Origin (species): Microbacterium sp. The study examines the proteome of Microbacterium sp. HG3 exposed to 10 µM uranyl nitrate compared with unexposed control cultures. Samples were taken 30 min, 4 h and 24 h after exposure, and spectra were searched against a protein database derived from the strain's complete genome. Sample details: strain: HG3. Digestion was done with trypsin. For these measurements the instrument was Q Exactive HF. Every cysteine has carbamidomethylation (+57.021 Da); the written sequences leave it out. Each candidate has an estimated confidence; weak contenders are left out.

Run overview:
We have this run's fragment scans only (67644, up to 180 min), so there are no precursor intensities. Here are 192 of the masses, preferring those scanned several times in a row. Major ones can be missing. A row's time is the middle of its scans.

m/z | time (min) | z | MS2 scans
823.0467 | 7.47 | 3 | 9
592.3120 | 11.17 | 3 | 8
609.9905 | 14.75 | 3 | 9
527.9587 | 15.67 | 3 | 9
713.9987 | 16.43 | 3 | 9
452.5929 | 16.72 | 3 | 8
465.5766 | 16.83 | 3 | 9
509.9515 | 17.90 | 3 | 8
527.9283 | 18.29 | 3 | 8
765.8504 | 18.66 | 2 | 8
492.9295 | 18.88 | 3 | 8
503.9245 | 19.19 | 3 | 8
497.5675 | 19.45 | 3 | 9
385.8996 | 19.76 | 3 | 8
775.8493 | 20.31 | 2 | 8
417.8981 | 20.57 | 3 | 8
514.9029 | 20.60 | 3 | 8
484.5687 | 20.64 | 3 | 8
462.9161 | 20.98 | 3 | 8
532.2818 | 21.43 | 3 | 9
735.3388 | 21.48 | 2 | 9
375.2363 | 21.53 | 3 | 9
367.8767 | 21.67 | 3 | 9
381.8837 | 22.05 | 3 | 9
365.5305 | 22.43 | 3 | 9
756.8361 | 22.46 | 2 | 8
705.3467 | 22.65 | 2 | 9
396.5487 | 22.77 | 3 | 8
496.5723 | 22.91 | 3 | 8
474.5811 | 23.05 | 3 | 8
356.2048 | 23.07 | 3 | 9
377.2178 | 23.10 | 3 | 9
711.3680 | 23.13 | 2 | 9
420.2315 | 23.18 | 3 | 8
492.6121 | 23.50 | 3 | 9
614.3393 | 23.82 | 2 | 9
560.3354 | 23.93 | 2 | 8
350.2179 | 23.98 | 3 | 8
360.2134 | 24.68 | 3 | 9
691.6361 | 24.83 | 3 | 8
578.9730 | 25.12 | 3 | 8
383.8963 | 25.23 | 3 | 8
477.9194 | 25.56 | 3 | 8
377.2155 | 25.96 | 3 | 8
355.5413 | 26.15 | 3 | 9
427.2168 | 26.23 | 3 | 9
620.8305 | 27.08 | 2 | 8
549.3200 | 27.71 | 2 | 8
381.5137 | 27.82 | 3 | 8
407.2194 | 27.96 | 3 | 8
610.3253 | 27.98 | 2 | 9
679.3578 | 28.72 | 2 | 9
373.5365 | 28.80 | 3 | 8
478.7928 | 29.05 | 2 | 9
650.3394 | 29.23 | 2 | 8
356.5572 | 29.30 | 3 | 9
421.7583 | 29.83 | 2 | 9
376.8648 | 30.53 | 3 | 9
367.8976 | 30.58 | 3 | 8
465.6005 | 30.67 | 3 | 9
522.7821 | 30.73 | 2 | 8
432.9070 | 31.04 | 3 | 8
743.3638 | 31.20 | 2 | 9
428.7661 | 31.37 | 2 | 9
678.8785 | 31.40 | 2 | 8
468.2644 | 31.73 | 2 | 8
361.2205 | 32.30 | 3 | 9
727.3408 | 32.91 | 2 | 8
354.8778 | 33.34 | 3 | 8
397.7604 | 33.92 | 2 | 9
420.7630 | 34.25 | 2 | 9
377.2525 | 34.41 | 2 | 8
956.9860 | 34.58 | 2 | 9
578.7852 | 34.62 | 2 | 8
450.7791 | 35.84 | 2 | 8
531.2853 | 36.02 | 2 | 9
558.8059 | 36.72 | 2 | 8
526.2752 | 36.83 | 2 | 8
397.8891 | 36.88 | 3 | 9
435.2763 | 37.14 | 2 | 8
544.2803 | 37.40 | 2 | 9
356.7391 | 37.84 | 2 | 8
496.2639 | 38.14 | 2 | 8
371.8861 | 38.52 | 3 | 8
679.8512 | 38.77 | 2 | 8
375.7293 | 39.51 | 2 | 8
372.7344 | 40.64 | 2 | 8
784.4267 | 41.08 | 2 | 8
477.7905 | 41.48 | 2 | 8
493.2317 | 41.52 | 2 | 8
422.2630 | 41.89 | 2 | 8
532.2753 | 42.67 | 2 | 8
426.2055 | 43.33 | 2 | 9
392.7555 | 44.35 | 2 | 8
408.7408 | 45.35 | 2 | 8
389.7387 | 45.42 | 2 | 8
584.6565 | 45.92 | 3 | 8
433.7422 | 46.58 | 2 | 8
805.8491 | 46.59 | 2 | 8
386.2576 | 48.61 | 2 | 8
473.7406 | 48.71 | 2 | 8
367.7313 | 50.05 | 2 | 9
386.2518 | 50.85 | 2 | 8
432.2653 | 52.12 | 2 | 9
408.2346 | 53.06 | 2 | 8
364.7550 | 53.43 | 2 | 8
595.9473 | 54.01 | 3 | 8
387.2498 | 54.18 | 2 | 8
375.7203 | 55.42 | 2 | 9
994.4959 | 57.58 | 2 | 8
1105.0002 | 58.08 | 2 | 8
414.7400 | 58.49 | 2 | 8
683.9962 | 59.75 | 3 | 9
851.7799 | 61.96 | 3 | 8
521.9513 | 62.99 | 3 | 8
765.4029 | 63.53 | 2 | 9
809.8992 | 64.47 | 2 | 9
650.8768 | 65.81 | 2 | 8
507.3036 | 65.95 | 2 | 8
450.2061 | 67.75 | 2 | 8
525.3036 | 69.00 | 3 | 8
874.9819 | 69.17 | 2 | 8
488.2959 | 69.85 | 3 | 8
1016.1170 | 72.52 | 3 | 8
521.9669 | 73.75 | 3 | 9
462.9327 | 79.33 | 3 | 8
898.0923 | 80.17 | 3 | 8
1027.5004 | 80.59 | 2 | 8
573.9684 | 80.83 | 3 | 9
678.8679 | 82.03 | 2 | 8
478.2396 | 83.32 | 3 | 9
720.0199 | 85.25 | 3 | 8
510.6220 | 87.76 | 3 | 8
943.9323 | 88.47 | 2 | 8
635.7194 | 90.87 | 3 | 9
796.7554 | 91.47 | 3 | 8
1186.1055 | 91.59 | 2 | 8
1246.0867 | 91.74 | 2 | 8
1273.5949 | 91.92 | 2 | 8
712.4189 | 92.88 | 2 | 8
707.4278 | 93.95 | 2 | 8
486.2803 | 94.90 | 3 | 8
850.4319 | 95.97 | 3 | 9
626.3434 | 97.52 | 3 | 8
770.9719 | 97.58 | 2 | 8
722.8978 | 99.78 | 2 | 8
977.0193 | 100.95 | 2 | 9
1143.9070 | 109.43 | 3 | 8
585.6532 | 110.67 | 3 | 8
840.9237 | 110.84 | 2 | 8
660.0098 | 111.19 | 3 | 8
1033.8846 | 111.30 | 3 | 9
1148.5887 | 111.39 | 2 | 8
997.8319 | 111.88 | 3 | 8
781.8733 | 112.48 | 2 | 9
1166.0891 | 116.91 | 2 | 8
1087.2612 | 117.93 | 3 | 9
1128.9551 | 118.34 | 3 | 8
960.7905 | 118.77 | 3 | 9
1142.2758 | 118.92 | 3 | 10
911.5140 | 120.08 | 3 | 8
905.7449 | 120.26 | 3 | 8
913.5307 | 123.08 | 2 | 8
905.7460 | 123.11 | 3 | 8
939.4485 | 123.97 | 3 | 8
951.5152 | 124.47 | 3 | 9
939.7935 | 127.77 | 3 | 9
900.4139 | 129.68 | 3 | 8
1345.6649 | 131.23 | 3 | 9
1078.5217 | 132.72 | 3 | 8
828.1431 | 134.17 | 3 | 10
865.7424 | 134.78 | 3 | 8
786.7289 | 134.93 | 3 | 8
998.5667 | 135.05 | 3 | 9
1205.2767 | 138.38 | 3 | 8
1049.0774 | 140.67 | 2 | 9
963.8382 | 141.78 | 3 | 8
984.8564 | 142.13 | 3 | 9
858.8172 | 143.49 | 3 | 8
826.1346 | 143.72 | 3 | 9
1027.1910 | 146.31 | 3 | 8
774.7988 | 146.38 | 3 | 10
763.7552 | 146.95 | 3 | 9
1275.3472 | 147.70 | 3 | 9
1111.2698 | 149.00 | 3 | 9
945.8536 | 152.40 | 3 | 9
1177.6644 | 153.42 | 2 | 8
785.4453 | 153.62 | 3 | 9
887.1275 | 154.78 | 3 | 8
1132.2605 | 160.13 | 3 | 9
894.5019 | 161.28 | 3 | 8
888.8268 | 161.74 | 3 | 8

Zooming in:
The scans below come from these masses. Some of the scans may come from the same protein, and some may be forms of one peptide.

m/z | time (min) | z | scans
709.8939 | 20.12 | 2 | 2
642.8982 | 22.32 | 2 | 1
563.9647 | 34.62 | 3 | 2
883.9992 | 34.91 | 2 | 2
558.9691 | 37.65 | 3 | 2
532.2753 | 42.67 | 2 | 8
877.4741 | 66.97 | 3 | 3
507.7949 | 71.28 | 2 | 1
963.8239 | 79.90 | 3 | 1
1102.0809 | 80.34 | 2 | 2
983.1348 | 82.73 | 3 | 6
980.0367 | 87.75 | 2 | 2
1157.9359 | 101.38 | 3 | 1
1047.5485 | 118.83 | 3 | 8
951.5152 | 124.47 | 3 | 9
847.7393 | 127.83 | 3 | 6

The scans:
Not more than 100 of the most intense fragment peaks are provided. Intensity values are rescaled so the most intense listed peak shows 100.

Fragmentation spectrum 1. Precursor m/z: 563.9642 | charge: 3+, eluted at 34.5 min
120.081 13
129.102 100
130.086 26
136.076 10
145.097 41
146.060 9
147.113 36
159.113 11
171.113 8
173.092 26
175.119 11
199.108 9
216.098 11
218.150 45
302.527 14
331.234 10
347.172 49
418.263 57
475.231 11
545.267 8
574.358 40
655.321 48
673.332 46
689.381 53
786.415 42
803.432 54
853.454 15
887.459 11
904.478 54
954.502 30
What each peak is:
y1	147.113
y2	218.150
y3	331.234
y4	418.263
y6	574.358
y7	689.381
y8	803.432
y9	904.478
b2	347.172
b4	475.231
b6	673.332
b7	786.415
b8	887.459
y1-H2O	129.102
y1-NH3	130.086
b6-H2O	655.321
int PT-CO	171.113
int PT	199.108
int TN	216.098
Leading candidate: KW[Dioxidation]GAPTITNDGVSIAK (confidence 85%) or anything else (confidence 15%)
From: Chaperonin GroEL (groL, A0ACD4B3T3, Microbacterium maritypicum)

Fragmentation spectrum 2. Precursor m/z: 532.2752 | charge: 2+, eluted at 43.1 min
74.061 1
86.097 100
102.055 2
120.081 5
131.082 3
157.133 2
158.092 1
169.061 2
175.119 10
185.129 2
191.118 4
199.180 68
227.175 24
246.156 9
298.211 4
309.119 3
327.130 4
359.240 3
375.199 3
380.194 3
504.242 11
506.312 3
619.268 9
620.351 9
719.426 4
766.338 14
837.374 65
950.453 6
What each peak is:
y1	175.119
y2	246.156
y3	375.199
y4	504.242
y5	619.268
y6	766.338
y7	837.374
y8	950.453
b2	227.175
b3	298.211
y1-NH3	158.092
a2	199.180
int IA-CO	157.133
int IA	185.129
immonium L/I	86.097
immonium E	102.055
immonium F	120.081
Leading candidate: IIAFDEEAR (confidence 99%)
From: Chaperonin GroEL (groL, A0ACD4B3T3, Microbacterium maritypicum)

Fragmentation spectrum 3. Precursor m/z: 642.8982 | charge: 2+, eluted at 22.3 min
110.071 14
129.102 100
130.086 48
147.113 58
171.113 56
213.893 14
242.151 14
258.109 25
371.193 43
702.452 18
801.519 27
What each peak is:
y1	147.113
y6	702.452
y7	801.519
b2	171.113
b3	242.151
b4	371.193
y1-H2O	129.102
y1-NH3	130.086
int GAE	258.109
Leading candidate: IGAELVKEVAKK (confidence 99%)
From: Chaperonin GroEL (groL, A0ACD4B3T3, Microbacterium maritypicum)

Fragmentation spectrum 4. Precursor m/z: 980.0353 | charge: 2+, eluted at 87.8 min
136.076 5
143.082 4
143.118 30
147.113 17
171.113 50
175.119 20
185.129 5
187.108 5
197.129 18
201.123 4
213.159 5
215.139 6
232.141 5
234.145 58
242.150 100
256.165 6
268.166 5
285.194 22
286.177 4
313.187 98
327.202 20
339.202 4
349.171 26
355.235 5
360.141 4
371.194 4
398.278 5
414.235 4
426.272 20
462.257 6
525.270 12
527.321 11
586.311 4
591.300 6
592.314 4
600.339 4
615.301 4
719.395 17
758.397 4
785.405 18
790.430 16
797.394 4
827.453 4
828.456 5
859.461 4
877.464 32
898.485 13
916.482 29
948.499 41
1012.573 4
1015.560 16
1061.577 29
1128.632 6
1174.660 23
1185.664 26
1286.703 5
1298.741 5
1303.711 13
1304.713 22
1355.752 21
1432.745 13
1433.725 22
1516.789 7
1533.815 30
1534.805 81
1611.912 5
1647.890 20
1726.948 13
What each peak is:
y1	147.113
y2	234.145
y3	349.171
y4	462.257
y5	591.300
y6	719.395
y7	790.430
y8	877.464
y9	948.499
y10	1061.577
y11	1174.660
y12	1303.711
y13	1432.745
y14	1533.815
y16(2+)	859.461
b2	171.113
b3	242.150
b4	313.187
b5	426.272
b6	527.321
b8	785.405
b9	898.485
y14-NH3	1516.789
y14-H2O(2+)	758.397
a2	143.118
a4	285.194
a5	398.278
int AA	143.082
int AI	185.129
int IT-H2O	197.129
int IT	215.139
int AAI	256.165
int AIT-H2O	268.166
int AIT	286.177
int VAAI	355.235
int TEE	360.141
Leading candidate: AVAAITEELLASAKEIDSK (confidence 99%)
From: Chaperonin GroEL (groL, A0ACD4B3T3, Microbacterium maritypicum)
Apparently also in the isolation window: LEQYAGLGLVGGATGELVGR/2 at m/z 980.53, with y1 175.119, y2 232.141, b3 371.194, y10 916.482, y11 1015.560, y12 1128.632, y13 1185.664, y14 1298.741

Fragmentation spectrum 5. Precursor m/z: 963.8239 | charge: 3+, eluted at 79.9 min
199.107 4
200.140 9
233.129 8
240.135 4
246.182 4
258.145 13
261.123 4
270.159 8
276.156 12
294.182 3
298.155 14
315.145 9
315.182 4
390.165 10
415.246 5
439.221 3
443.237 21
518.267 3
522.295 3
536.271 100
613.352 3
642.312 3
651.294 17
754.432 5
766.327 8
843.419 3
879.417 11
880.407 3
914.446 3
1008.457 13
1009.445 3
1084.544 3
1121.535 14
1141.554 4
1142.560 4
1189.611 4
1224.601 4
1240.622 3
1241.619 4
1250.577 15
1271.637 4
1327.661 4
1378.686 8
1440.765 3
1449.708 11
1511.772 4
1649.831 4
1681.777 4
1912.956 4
What each peak is:
y2	276.156
y3	439.221
y4	536.271
y5	651.294
y6	766.327
y7	879.417
y8	1008.457
y9	1121.535
y10	1250.577
y11	1378.686
y12	1449.708
y14	1649.831
b2	315.182
b4	443.237
b7	754.432
b10	1084.544
b11	1141.554
b12	1240.622
b13	1327.661
b14	1440.765
b15	1511.772
y2-H2O	258.145
y4-H2O	518.267
b2-NH3	298.155
a4	415.246
int PT	199.107
int AK	200.140
int PY-CO	233.129
int PY	261.123
int WGA	315.145
int PYE	390.165
int PTITND	642.312
b11 iso1	1142.560
b12 iso1	1241.619
Leading candidate: KWGAPTITNDGVSIAKEIELDDPYEK (confidence 99%)
From: Chaperonin GroEL (groL, A0ACD4B3T3, Microbacterium maritypicum)

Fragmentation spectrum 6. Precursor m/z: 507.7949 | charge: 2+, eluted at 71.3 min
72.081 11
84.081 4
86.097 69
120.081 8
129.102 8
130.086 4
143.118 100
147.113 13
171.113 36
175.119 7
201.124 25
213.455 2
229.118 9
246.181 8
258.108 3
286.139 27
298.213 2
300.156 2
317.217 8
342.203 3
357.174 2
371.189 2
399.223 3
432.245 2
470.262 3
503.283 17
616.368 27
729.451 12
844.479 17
What each peak is:
y1	147.113
y2	246.181
y3	317.217
y4	432.245
y5	503.283
y6	616.368
y7	729.451
y8	844.479
b2	171.113
b3	286.139
b4	399.223
y1-H2O	129.102
y1-NH3	130.086
a2	143.118
int LN[Deamidated]-CO	201.124
int LN[Deamidated]	229.118
int ADA	258.108
int ILA	298.213
int LAD	300.156
int LN[Deamidated]I	342.203
int ADAV	357.174
immonium V	72.081
immonium K-NH3	84.081
immonium L/I	86.097
Leading candidate: GLN[Deamidated]ILADAVK (confidence 99%)
From: Chaperonin GroEL (groL, A0ACD4B3T3, Microbacterium maritypicum)

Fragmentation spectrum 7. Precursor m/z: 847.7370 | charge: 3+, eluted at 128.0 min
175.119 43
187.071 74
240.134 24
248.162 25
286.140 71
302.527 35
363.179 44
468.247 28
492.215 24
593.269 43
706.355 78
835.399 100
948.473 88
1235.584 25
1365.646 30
What each peak is:
y1	175.119
y3	363.179
y4	492.215
y5	593.269
y6	706.355
y7	835.399
y8	948.473
y11	1235.584
b2	187.071
b3	286.140
y12-NH3	1365.646
b5-H2O	468.247
Leading candidate: EGVVTVEESQTFGTELELTEGMR (confidence 90%)
From: Chaperonin GroEL (groL, A0ACD4B3T3, Microbacterium maritypicum)

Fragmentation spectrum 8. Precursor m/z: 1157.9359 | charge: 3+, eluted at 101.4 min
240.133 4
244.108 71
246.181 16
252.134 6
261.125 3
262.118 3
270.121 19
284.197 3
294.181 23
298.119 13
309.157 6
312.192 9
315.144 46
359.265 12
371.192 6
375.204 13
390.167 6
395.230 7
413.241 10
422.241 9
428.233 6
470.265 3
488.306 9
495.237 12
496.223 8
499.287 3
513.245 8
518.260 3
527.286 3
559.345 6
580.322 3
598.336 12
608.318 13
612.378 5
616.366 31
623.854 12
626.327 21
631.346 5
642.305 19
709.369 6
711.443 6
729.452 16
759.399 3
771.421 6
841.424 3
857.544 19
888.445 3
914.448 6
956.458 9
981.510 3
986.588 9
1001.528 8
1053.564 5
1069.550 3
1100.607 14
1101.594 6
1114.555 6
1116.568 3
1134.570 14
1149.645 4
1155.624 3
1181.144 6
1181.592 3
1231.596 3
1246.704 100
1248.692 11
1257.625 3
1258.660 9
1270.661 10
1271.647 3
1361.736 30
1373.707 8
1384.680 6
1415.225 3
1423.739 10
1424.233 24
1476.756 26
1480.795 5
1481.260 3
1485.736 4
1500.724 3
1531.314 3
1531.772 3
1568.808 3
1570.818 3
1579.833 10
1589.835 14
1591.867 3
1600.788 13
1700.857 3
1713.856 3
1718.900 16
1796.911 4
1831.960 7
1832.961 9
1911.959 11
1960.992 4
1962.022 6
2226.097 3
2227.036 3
What each peak is:
y2	246.181
y3	359.265
y4	488.306
y5	559.345
y6	616.366
y7	729.452
y8	857.544
y9	986.588
y10	1149.645
y11	1246.704
y11(2+)	623.854
y12	1361.736
y13	1476.756
y14	1589.835
y15	1718.900
y16	1831.960
y17	1960.992
y23(2+)	1258.660
y26(2+)	1423.739
b2	244.108
b3	315.144
b5	513.245
b6	626.327
b8	841.424
b9	956.458
b21	2226.097
y7-H2O	711.443
y15-H2O	1700.857
y26-NH3(2+)	1415.225
y29-NH3(2+)	1570.818
b5-H2O	495.237
b6-H2O	608.318
b7-H2O	709.369
a6	598.336
int PY	261.125
int PTI-H2O	294.181
int PTI	312.192
int IGAE	371.192
int PYE	390.167
int PTIT	413.241
int PYEK	518.260
int PTITN	527.286
int PYEKI	631.346
int PTITND	642.305
y26(2+) iso1	1424.233
y16 iso1	1832.961
Leading candidate: WGAPTITNDGVSIAKEIELDDPYEKIGAELVK (confidence 99%)
From: Chaperonin GroEL (groL, A0ACD4B3T3, Microbacterium maritypicum)

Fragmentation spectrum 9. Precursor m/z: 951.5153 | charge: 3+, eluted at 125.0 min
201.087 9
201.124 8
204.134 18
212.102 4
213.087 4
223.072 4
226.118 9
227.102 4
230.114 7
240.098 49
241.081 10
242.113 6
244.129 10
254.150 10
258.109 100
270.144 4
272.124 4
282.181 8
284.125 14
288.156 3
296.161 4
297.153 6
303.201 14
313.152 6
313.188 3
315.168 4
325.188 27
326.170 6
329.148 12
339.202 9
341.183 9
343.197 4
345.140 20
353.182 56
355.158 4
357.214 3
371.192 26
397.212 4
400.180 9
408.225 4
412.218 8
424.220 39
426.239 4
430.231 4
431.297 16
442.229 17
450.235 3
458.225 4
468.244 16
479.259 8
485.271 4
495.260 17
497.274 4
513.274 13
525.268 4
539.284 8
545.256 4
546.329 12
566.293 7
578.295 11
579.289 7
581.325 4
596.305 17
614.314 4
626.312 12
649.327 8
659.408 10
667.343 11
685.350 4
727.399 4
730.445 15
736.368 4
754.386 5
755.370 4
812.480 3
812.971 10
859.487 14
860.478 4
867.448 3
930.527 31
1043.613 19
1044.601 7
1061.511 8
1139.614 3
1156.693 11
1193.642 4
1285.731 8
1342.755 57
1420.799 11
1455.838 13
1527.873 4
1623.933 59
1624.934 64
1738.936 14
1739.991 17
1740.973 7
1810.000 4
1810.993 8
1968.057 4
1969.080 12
What each peak is:
y2	204.134
y3	303.201
y4	431.297
y5	546.329
y6	659.408
y7	730.445
y8	859.487
y9	930.527
y10	1043.613
y11	1156.693
y12	1285.731
y13	1342.755
y14	1455.838
y16	1623.933
y18	1810.000
y20	1968.057
b2	258.109
b3	371.192
b4	442.229
b6	614.314
b7	685.350
y7-NH3(2+)	357.214
b2-H2O	240.098
b2-NH3	241.081
b3-H2O	353.182
b4-H2O	424.220
b5-H2O	495.260
b6-H2O	596.305
b7-H2O	667.343
b9-H2O	867.448
a2	230.114
a3	343.197
int AE	201.087
int SI	201.124
int DP	213.087
int DK	244.129
int SIS-H2O	270.144
int AEA	272.124
int PAI	282.181
int ADP	284.125
int SIS	288.156
int QIA	313.188
int AATA	315.168
int PAIG	339.202
int SAAD	345.140
int AADP	355.158
int PAIGE	468.244
int PAIGEL	581.325
y16 iso1	1624.934
y18 iso1	1810.993
Leading candidate: EQIAATASISAADPAIGELIAEAIDKVGK (confidence 99%)
From: Chaperonin GroEL (groL, A0ACD4B3T3, Microbacterium maritypicum)

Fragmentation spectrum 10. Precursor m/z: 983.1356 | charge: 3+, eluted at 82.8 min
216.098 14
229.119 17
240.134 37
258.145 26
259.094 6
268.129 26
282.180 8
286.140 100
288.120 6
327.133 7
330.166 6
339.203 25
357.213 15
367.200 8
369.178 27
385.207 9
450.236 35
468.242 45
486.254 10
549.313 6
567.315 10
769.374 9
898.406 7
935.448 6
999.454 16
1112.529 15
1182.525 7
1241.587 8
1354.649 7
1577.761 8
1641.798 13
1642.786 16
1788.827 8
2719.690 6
Compared with scan 7, this peptide measures about 406.20 Da heavier. Shared peaks include scan 7's b3. Moved by the same mass: that scan's y3 to 769.374 (y6 here), y4 to 898.406 (y7 here), y5 to 999.454 (y8 here), y6 to 1112.529 (y9 here), y7 to 1241.587 (y10 here).
What each peak is:
y6	769.374
y7	898.406
y8	999.454
y9	1112.529
y10	1241.587
y11	1354.649
y14	1641.798
y15	1788.827
b3	286.140
b4	385.207
b5	486.254
b3-H2O	268.129
b4-H2O	367.200
b5-H2O	468.242
b6-H2O	567.315
a3	258.145
a4	357.213
int SQ	216.098
int VE	229.119
int EE	259.094
int GTE	288.120
int TVE	330.166
Leading candidate: EGVVTVEESQTFGTELELTEGM[Oxidation]RFDK (confidence 90%)
From: Chaperonin GroEL (groL, A0ACD4B3T3, Microbacterium maritypicum)

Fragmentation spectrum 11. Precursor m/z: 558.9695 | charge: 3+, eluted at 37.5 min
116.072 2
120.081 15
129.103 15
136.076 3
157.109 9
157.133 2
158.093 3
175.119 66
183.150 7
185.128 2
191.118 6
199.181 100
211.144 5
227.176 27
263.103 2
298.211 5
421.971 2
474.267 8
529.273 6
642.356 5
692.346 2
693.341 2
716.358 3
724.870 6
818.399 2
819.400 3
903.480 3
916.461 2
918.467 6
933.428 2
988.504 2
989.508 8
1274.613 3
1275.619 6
Against scan 2, the neutral mass is about 611.35 Da heavier. Shared peaks include scan 2's b2, b3 and y1.
What each peak is:
y1	175.119
y4	474.267
y12(2+)	724.870
b2	227.176
b3	298.211
b7	818.399
y1-H2O	157.109
y1-NH3	158.093
y12-NH3(2+)	716.358
a2	199.181
int IA-CO	157.133
int IA	185.128
int FD	263.103
immonium F	120.081
Leading candidate: IIAFDEEARRGLER (confidence 90%)
From: Chaperonin GroEL (groL, A0ACD4B3T3, Microbacterium maritypicum)

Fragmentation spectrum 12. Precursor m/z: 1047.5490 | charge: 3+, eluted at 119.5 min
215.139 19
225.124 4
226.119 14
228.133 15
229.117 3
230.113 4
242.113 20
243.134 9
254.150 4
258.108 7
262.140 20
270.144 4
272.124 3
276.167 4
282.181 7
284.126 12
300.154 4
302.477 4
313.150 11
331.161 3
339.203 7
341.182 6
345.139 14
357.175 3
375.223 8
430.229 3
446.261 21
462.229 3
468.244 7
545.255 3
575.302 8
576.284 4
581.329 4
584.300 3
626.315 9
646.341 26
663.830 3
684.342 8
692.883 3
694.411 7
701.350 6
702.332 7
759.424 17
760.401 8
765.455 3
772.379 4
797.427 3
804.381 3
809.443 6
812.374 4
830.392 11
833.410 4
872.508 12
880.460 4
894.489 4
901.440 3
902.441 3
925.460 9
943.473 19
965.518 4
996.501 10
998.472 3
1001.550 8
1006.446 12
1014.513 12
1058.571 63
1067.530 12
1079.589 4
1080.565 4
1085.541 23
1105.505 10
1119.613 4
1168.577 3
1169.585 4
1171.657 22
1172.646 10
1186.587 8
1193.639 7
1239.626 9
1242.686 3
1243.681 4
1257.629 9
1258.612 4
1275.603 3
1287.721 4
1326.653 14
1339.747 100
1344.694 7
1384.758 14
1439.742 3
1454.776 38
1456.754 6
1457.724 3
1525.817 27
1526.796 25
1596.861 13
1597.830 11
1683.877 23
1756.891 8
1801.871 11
What each peak is:
y2	262.140
y3	375.223
y4	446.261
y5	575.302
y6	646.341
y7	759.424
y8	872.508
y9	1001.550
y10	1058.571
y11	1171.657
y12	1242.686
y13	1339.747
y14	1454.776
y15	1525.817
y16	1596.861
y17	1683.877
b2	243.134
b6	702.332
b7	830.392
b8	943.473
b9	1014.513
b10	1085.541
b11	1186.587
b12	1257.629
b18	1801.871
b18(2+)	901.440
b2-H2O	225.124
b7-H2O	812.374
b8-H2O	925.460
b9-H2O	996.501
b10-H2O	1067.530
b11-H2O	1168.577
b12-H2O	1239.626
b13-H2O	1326.653
b13-H2O(2+)	663.830
b14-H2O	1439.742
a2	215.139
int ID	229.117
int SAA	230.113
int EQ	258.108
int AEA	272.124
int PAI	282.181
int ADP	284.126
int IGE	300.154
int DSK-H2O	313.150
int DSK	331.161
int PAIG	339.203
int SAAD	345.139
int PAIGE	468.244
int PAIGEL	581.329
b11-H2O iso1	1169.585
y12 iso1	1243.681
Leading candidate: EIDSKEQIAATASISAADPAIGELIAEAIDK (confidence 80%) or EVESKEQIAATASISAADPAIGELIAEAIDK (confidence 10%)
More than one sequence is compatible with the scan.
From: Chaperonin GroEL (groL, A0ACD4B3T3, Microbacterium maritypicum), if the peptide is right

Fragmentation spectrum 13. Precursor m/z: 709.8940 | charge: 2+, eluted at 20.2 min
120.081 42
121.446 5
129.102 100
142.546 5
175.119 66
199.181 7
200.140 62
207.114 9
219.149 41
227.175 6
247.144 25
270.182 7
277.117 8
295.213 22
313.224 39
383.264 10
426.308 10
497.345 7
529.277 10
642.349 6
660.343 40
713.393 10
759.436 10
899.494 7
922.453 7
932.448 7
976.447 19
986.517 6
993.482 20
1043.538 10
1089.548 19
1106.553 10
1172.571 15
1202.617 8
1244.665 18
What each peak is:
y1	175.119
y5	660.343
y8	993.482
y9	1106.553
b2	200.140
b3	313.224
b4	426.308
b5	497.345
b7	759.436
b11	1244.665
y8-NH3	976.447
y10-NH3	1202.617
b3-H2O	295.213
int II-CO	199.181
int II	227.175
immonium F	120.081
Leading candidate: AKIIAFDEEARR (confidence 99%)
From: Chaperonin GroEL (groL, A0ACD4B3T3, Microbacterium maritypicum)

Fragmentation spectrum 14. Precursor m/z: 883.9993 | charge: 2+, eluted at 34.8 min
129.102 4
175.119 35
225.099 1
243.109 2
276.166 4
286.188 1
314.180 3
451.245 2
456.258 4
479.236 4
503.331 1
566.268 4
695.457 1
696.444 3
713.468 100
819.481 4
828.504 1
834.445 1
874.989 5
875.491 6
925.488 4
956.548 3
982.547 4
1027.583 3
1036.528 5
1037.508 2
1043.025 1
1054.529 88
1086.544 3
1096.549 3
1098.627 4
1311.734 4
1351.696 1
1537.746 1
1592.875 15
What each peak is:
y1	175.119
y4	503.331
y6	713.468
y9	956.548
y10	1027.583
y11	1098.627
y13	1311.734
y16(2+)	819.481
b4	456.258
b11	1054.529
b14	1351.696
b16	1592.875
y2-NH3	286.188
y6-H2O	695.457
y6-NH3	696.444
b11-H2O	1036.528
b11-NH3	1037.508
p-H2O(2+)	874.989
p-NH3(2+)	875.491
Leading candidate: EGLRNVAAGADPISLKR (confidence 99%)
From: Chaperonin GroEL (groL, A0ACD4B3T3, Microbacterium maritypicum)

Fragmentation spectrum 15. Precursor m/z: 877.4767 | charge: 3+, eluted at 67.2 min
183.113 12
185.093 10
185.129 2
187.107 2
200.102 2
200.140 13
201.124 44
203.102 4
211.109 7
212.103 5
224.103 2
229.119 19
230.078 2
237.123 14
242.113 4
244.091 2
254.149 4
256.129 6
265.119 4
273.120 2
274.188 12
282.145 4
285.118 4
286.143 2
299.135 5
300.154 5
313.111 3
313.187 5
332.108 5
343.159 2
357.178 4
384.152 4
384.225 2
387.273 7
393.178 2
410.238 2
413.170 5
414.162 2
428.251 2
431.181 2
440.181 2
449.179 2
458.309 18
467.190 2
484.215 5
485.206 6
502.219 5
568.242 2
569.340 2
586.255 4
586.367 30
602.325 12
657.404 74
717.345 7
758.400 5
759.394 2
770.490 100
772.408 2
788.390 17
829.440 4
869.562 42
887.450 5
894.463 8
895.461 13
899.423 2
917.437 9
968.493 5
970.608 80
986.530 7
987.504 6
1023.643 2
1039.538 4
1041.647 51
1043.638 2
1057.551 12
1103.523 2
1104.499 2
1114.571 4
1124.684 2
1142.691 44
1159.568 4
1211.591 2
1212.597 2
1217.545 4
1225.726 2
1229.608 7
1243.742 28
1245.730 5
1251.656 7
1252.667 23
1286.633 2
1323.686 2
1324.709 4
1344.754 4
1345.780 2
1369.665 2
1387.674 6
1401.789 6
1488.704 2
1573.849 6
What each peak is:
y2	274.188
y3	387.273
y4	458.309
y5	586.367
y7	770.490
y8	869.562
y9	970.608
y10	1041.647
y11	1142.691
y12	1243.742
y14	1401.789
y16	1573.849
b2	229.119
b3	300.154
b4	428.251
b6	657.404
b7	772.408
b8	887.450
b9	986.530
b10	1057.551
b11	1114.571
b12	1229.608
b13	1286.633
b14	1387.674
b15	1488.704
b20(2+)	987.504
y5-NH3	569.340
y10-H2O	1023.643
y11-H2O	1124.684
y12-H2O	1225.726
b2-H2O	211.109
b3-H2O	282.145
b4-H2O	410.238
b9-H2O	968.493
b10-H2O	1039.538
b12-H2O	1211.591
b12-NH3	1212.597
b14-H2O	1369.665
a2	201.124
int TT-H2O	185.093
int LA	185.129
int AQ	200.102
int AK	200.140
int TT	203.102
int GDG	230.078
int AGD	244.091
int LAQ	313.187
int TDD	332.108
int LAQA	384.225
int TDDV	431.181
Leading candidate: EVAKKTDDVAGDGTTTATVLAQALVR (confidence 90%)
From: Chaperonin GroEL (groL, A0ACD4B3T3, Microbacterium maritypicum)

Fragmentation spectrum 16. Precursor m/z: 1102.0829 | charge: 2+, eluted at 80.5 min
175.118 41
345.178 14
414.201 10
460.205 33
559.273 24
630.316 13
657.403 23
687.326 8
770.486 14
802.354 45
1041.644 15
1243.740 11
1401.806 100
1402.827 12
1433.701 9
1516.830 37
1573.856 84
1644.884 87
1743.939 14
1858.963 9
Against scan 15, the neutral mass is about 427.26 Da lighter. Shared peaks include scan 15's y7, y10, y12, y14 and y16. Shifted by that mass: scan 15's b8 to 460.205 (b4 here), b9 to 559.273 (b5 here), b11 to 687.326 (b7 here), b12 to 802.354 (b8 here).
What each peak is:
y1	175.118
y6	657.403
y7	770.486
y10	1041.644
y12	1243.740
y14	1401.806
y15	1516.830
y16	1573.856
y17	1644.884
y18	1743.939
y19	1858.963
b3	345.178
b4	460.205
b5	559.273
b6	630.316
b7	687.326
b8	802.354
b15	1433.701
Leading candidate: KTDDVAGDGTTTATVLAQALVR (confidence 99%)
From: Chaperonin GroEL (groL, A0ACD4B3T3, Microbacterium maritypicum)

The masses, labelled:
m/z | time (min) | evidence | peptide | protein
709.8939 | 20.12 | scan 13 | AKIIAFDEEARR | groL
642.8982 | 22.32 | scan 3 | IGAELVKEVAKK | groL
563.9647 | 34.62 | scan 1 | KW[Dioxidation]GAPTITNDGVSIAK | groL
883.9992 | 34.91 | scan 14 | EGLRNVAAGADPISLKR | groL
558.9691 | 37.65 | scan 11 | IIAFDEEARRGLER | groL
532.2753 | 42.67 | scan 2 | IIAFDEEAR | groL
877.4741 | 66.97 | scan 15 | EVAKKTDDVAGDGTTTATVLAQALVR | groL
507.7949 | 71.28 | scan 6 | GLN[Deamidated]ILADAVK | groL
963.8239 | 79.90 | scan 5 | KWGAPTITNDGVSIAKEIELDDPYEK | groL
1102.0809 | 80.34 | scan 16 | KTDDVAGDGTTTATVLAQALVR | groL
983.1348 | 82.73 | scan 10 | EGVVTVEESQTFGTELELTEGM[Oxidation]RFDK | groL
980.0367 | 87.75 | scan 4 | AVAAITEELLASAKEIDSK | groL
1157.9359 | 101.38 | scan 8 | WGAPTITNDGVSIAKEIELDDPYEKIGAELVK | groL
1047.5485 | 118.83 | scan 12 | EIDSKEQIAATASISAADPAIGELIAEAIDK (uncertain) | groL, if the peptide is right
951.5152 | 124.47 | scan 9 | EQIAATASISAADPAIGELIAEAIDKVGK | groL
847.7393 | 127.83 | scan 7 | EGVVTVEESQTFGTELELTEGMR | groL

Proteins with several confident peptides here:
- Scans 1, 2, 3, 4, 5, 6, 7, 8, 9, 10, 11, 13, 14, 15 and 16: 15 peptides of Chaperonin GroEL (groL, A0ACD4B3T3, Microbacterium maritypicum). These scans cover residues 2-27, 42-117 and 122-195 of its 539 residues. Scan 12 may belong here too.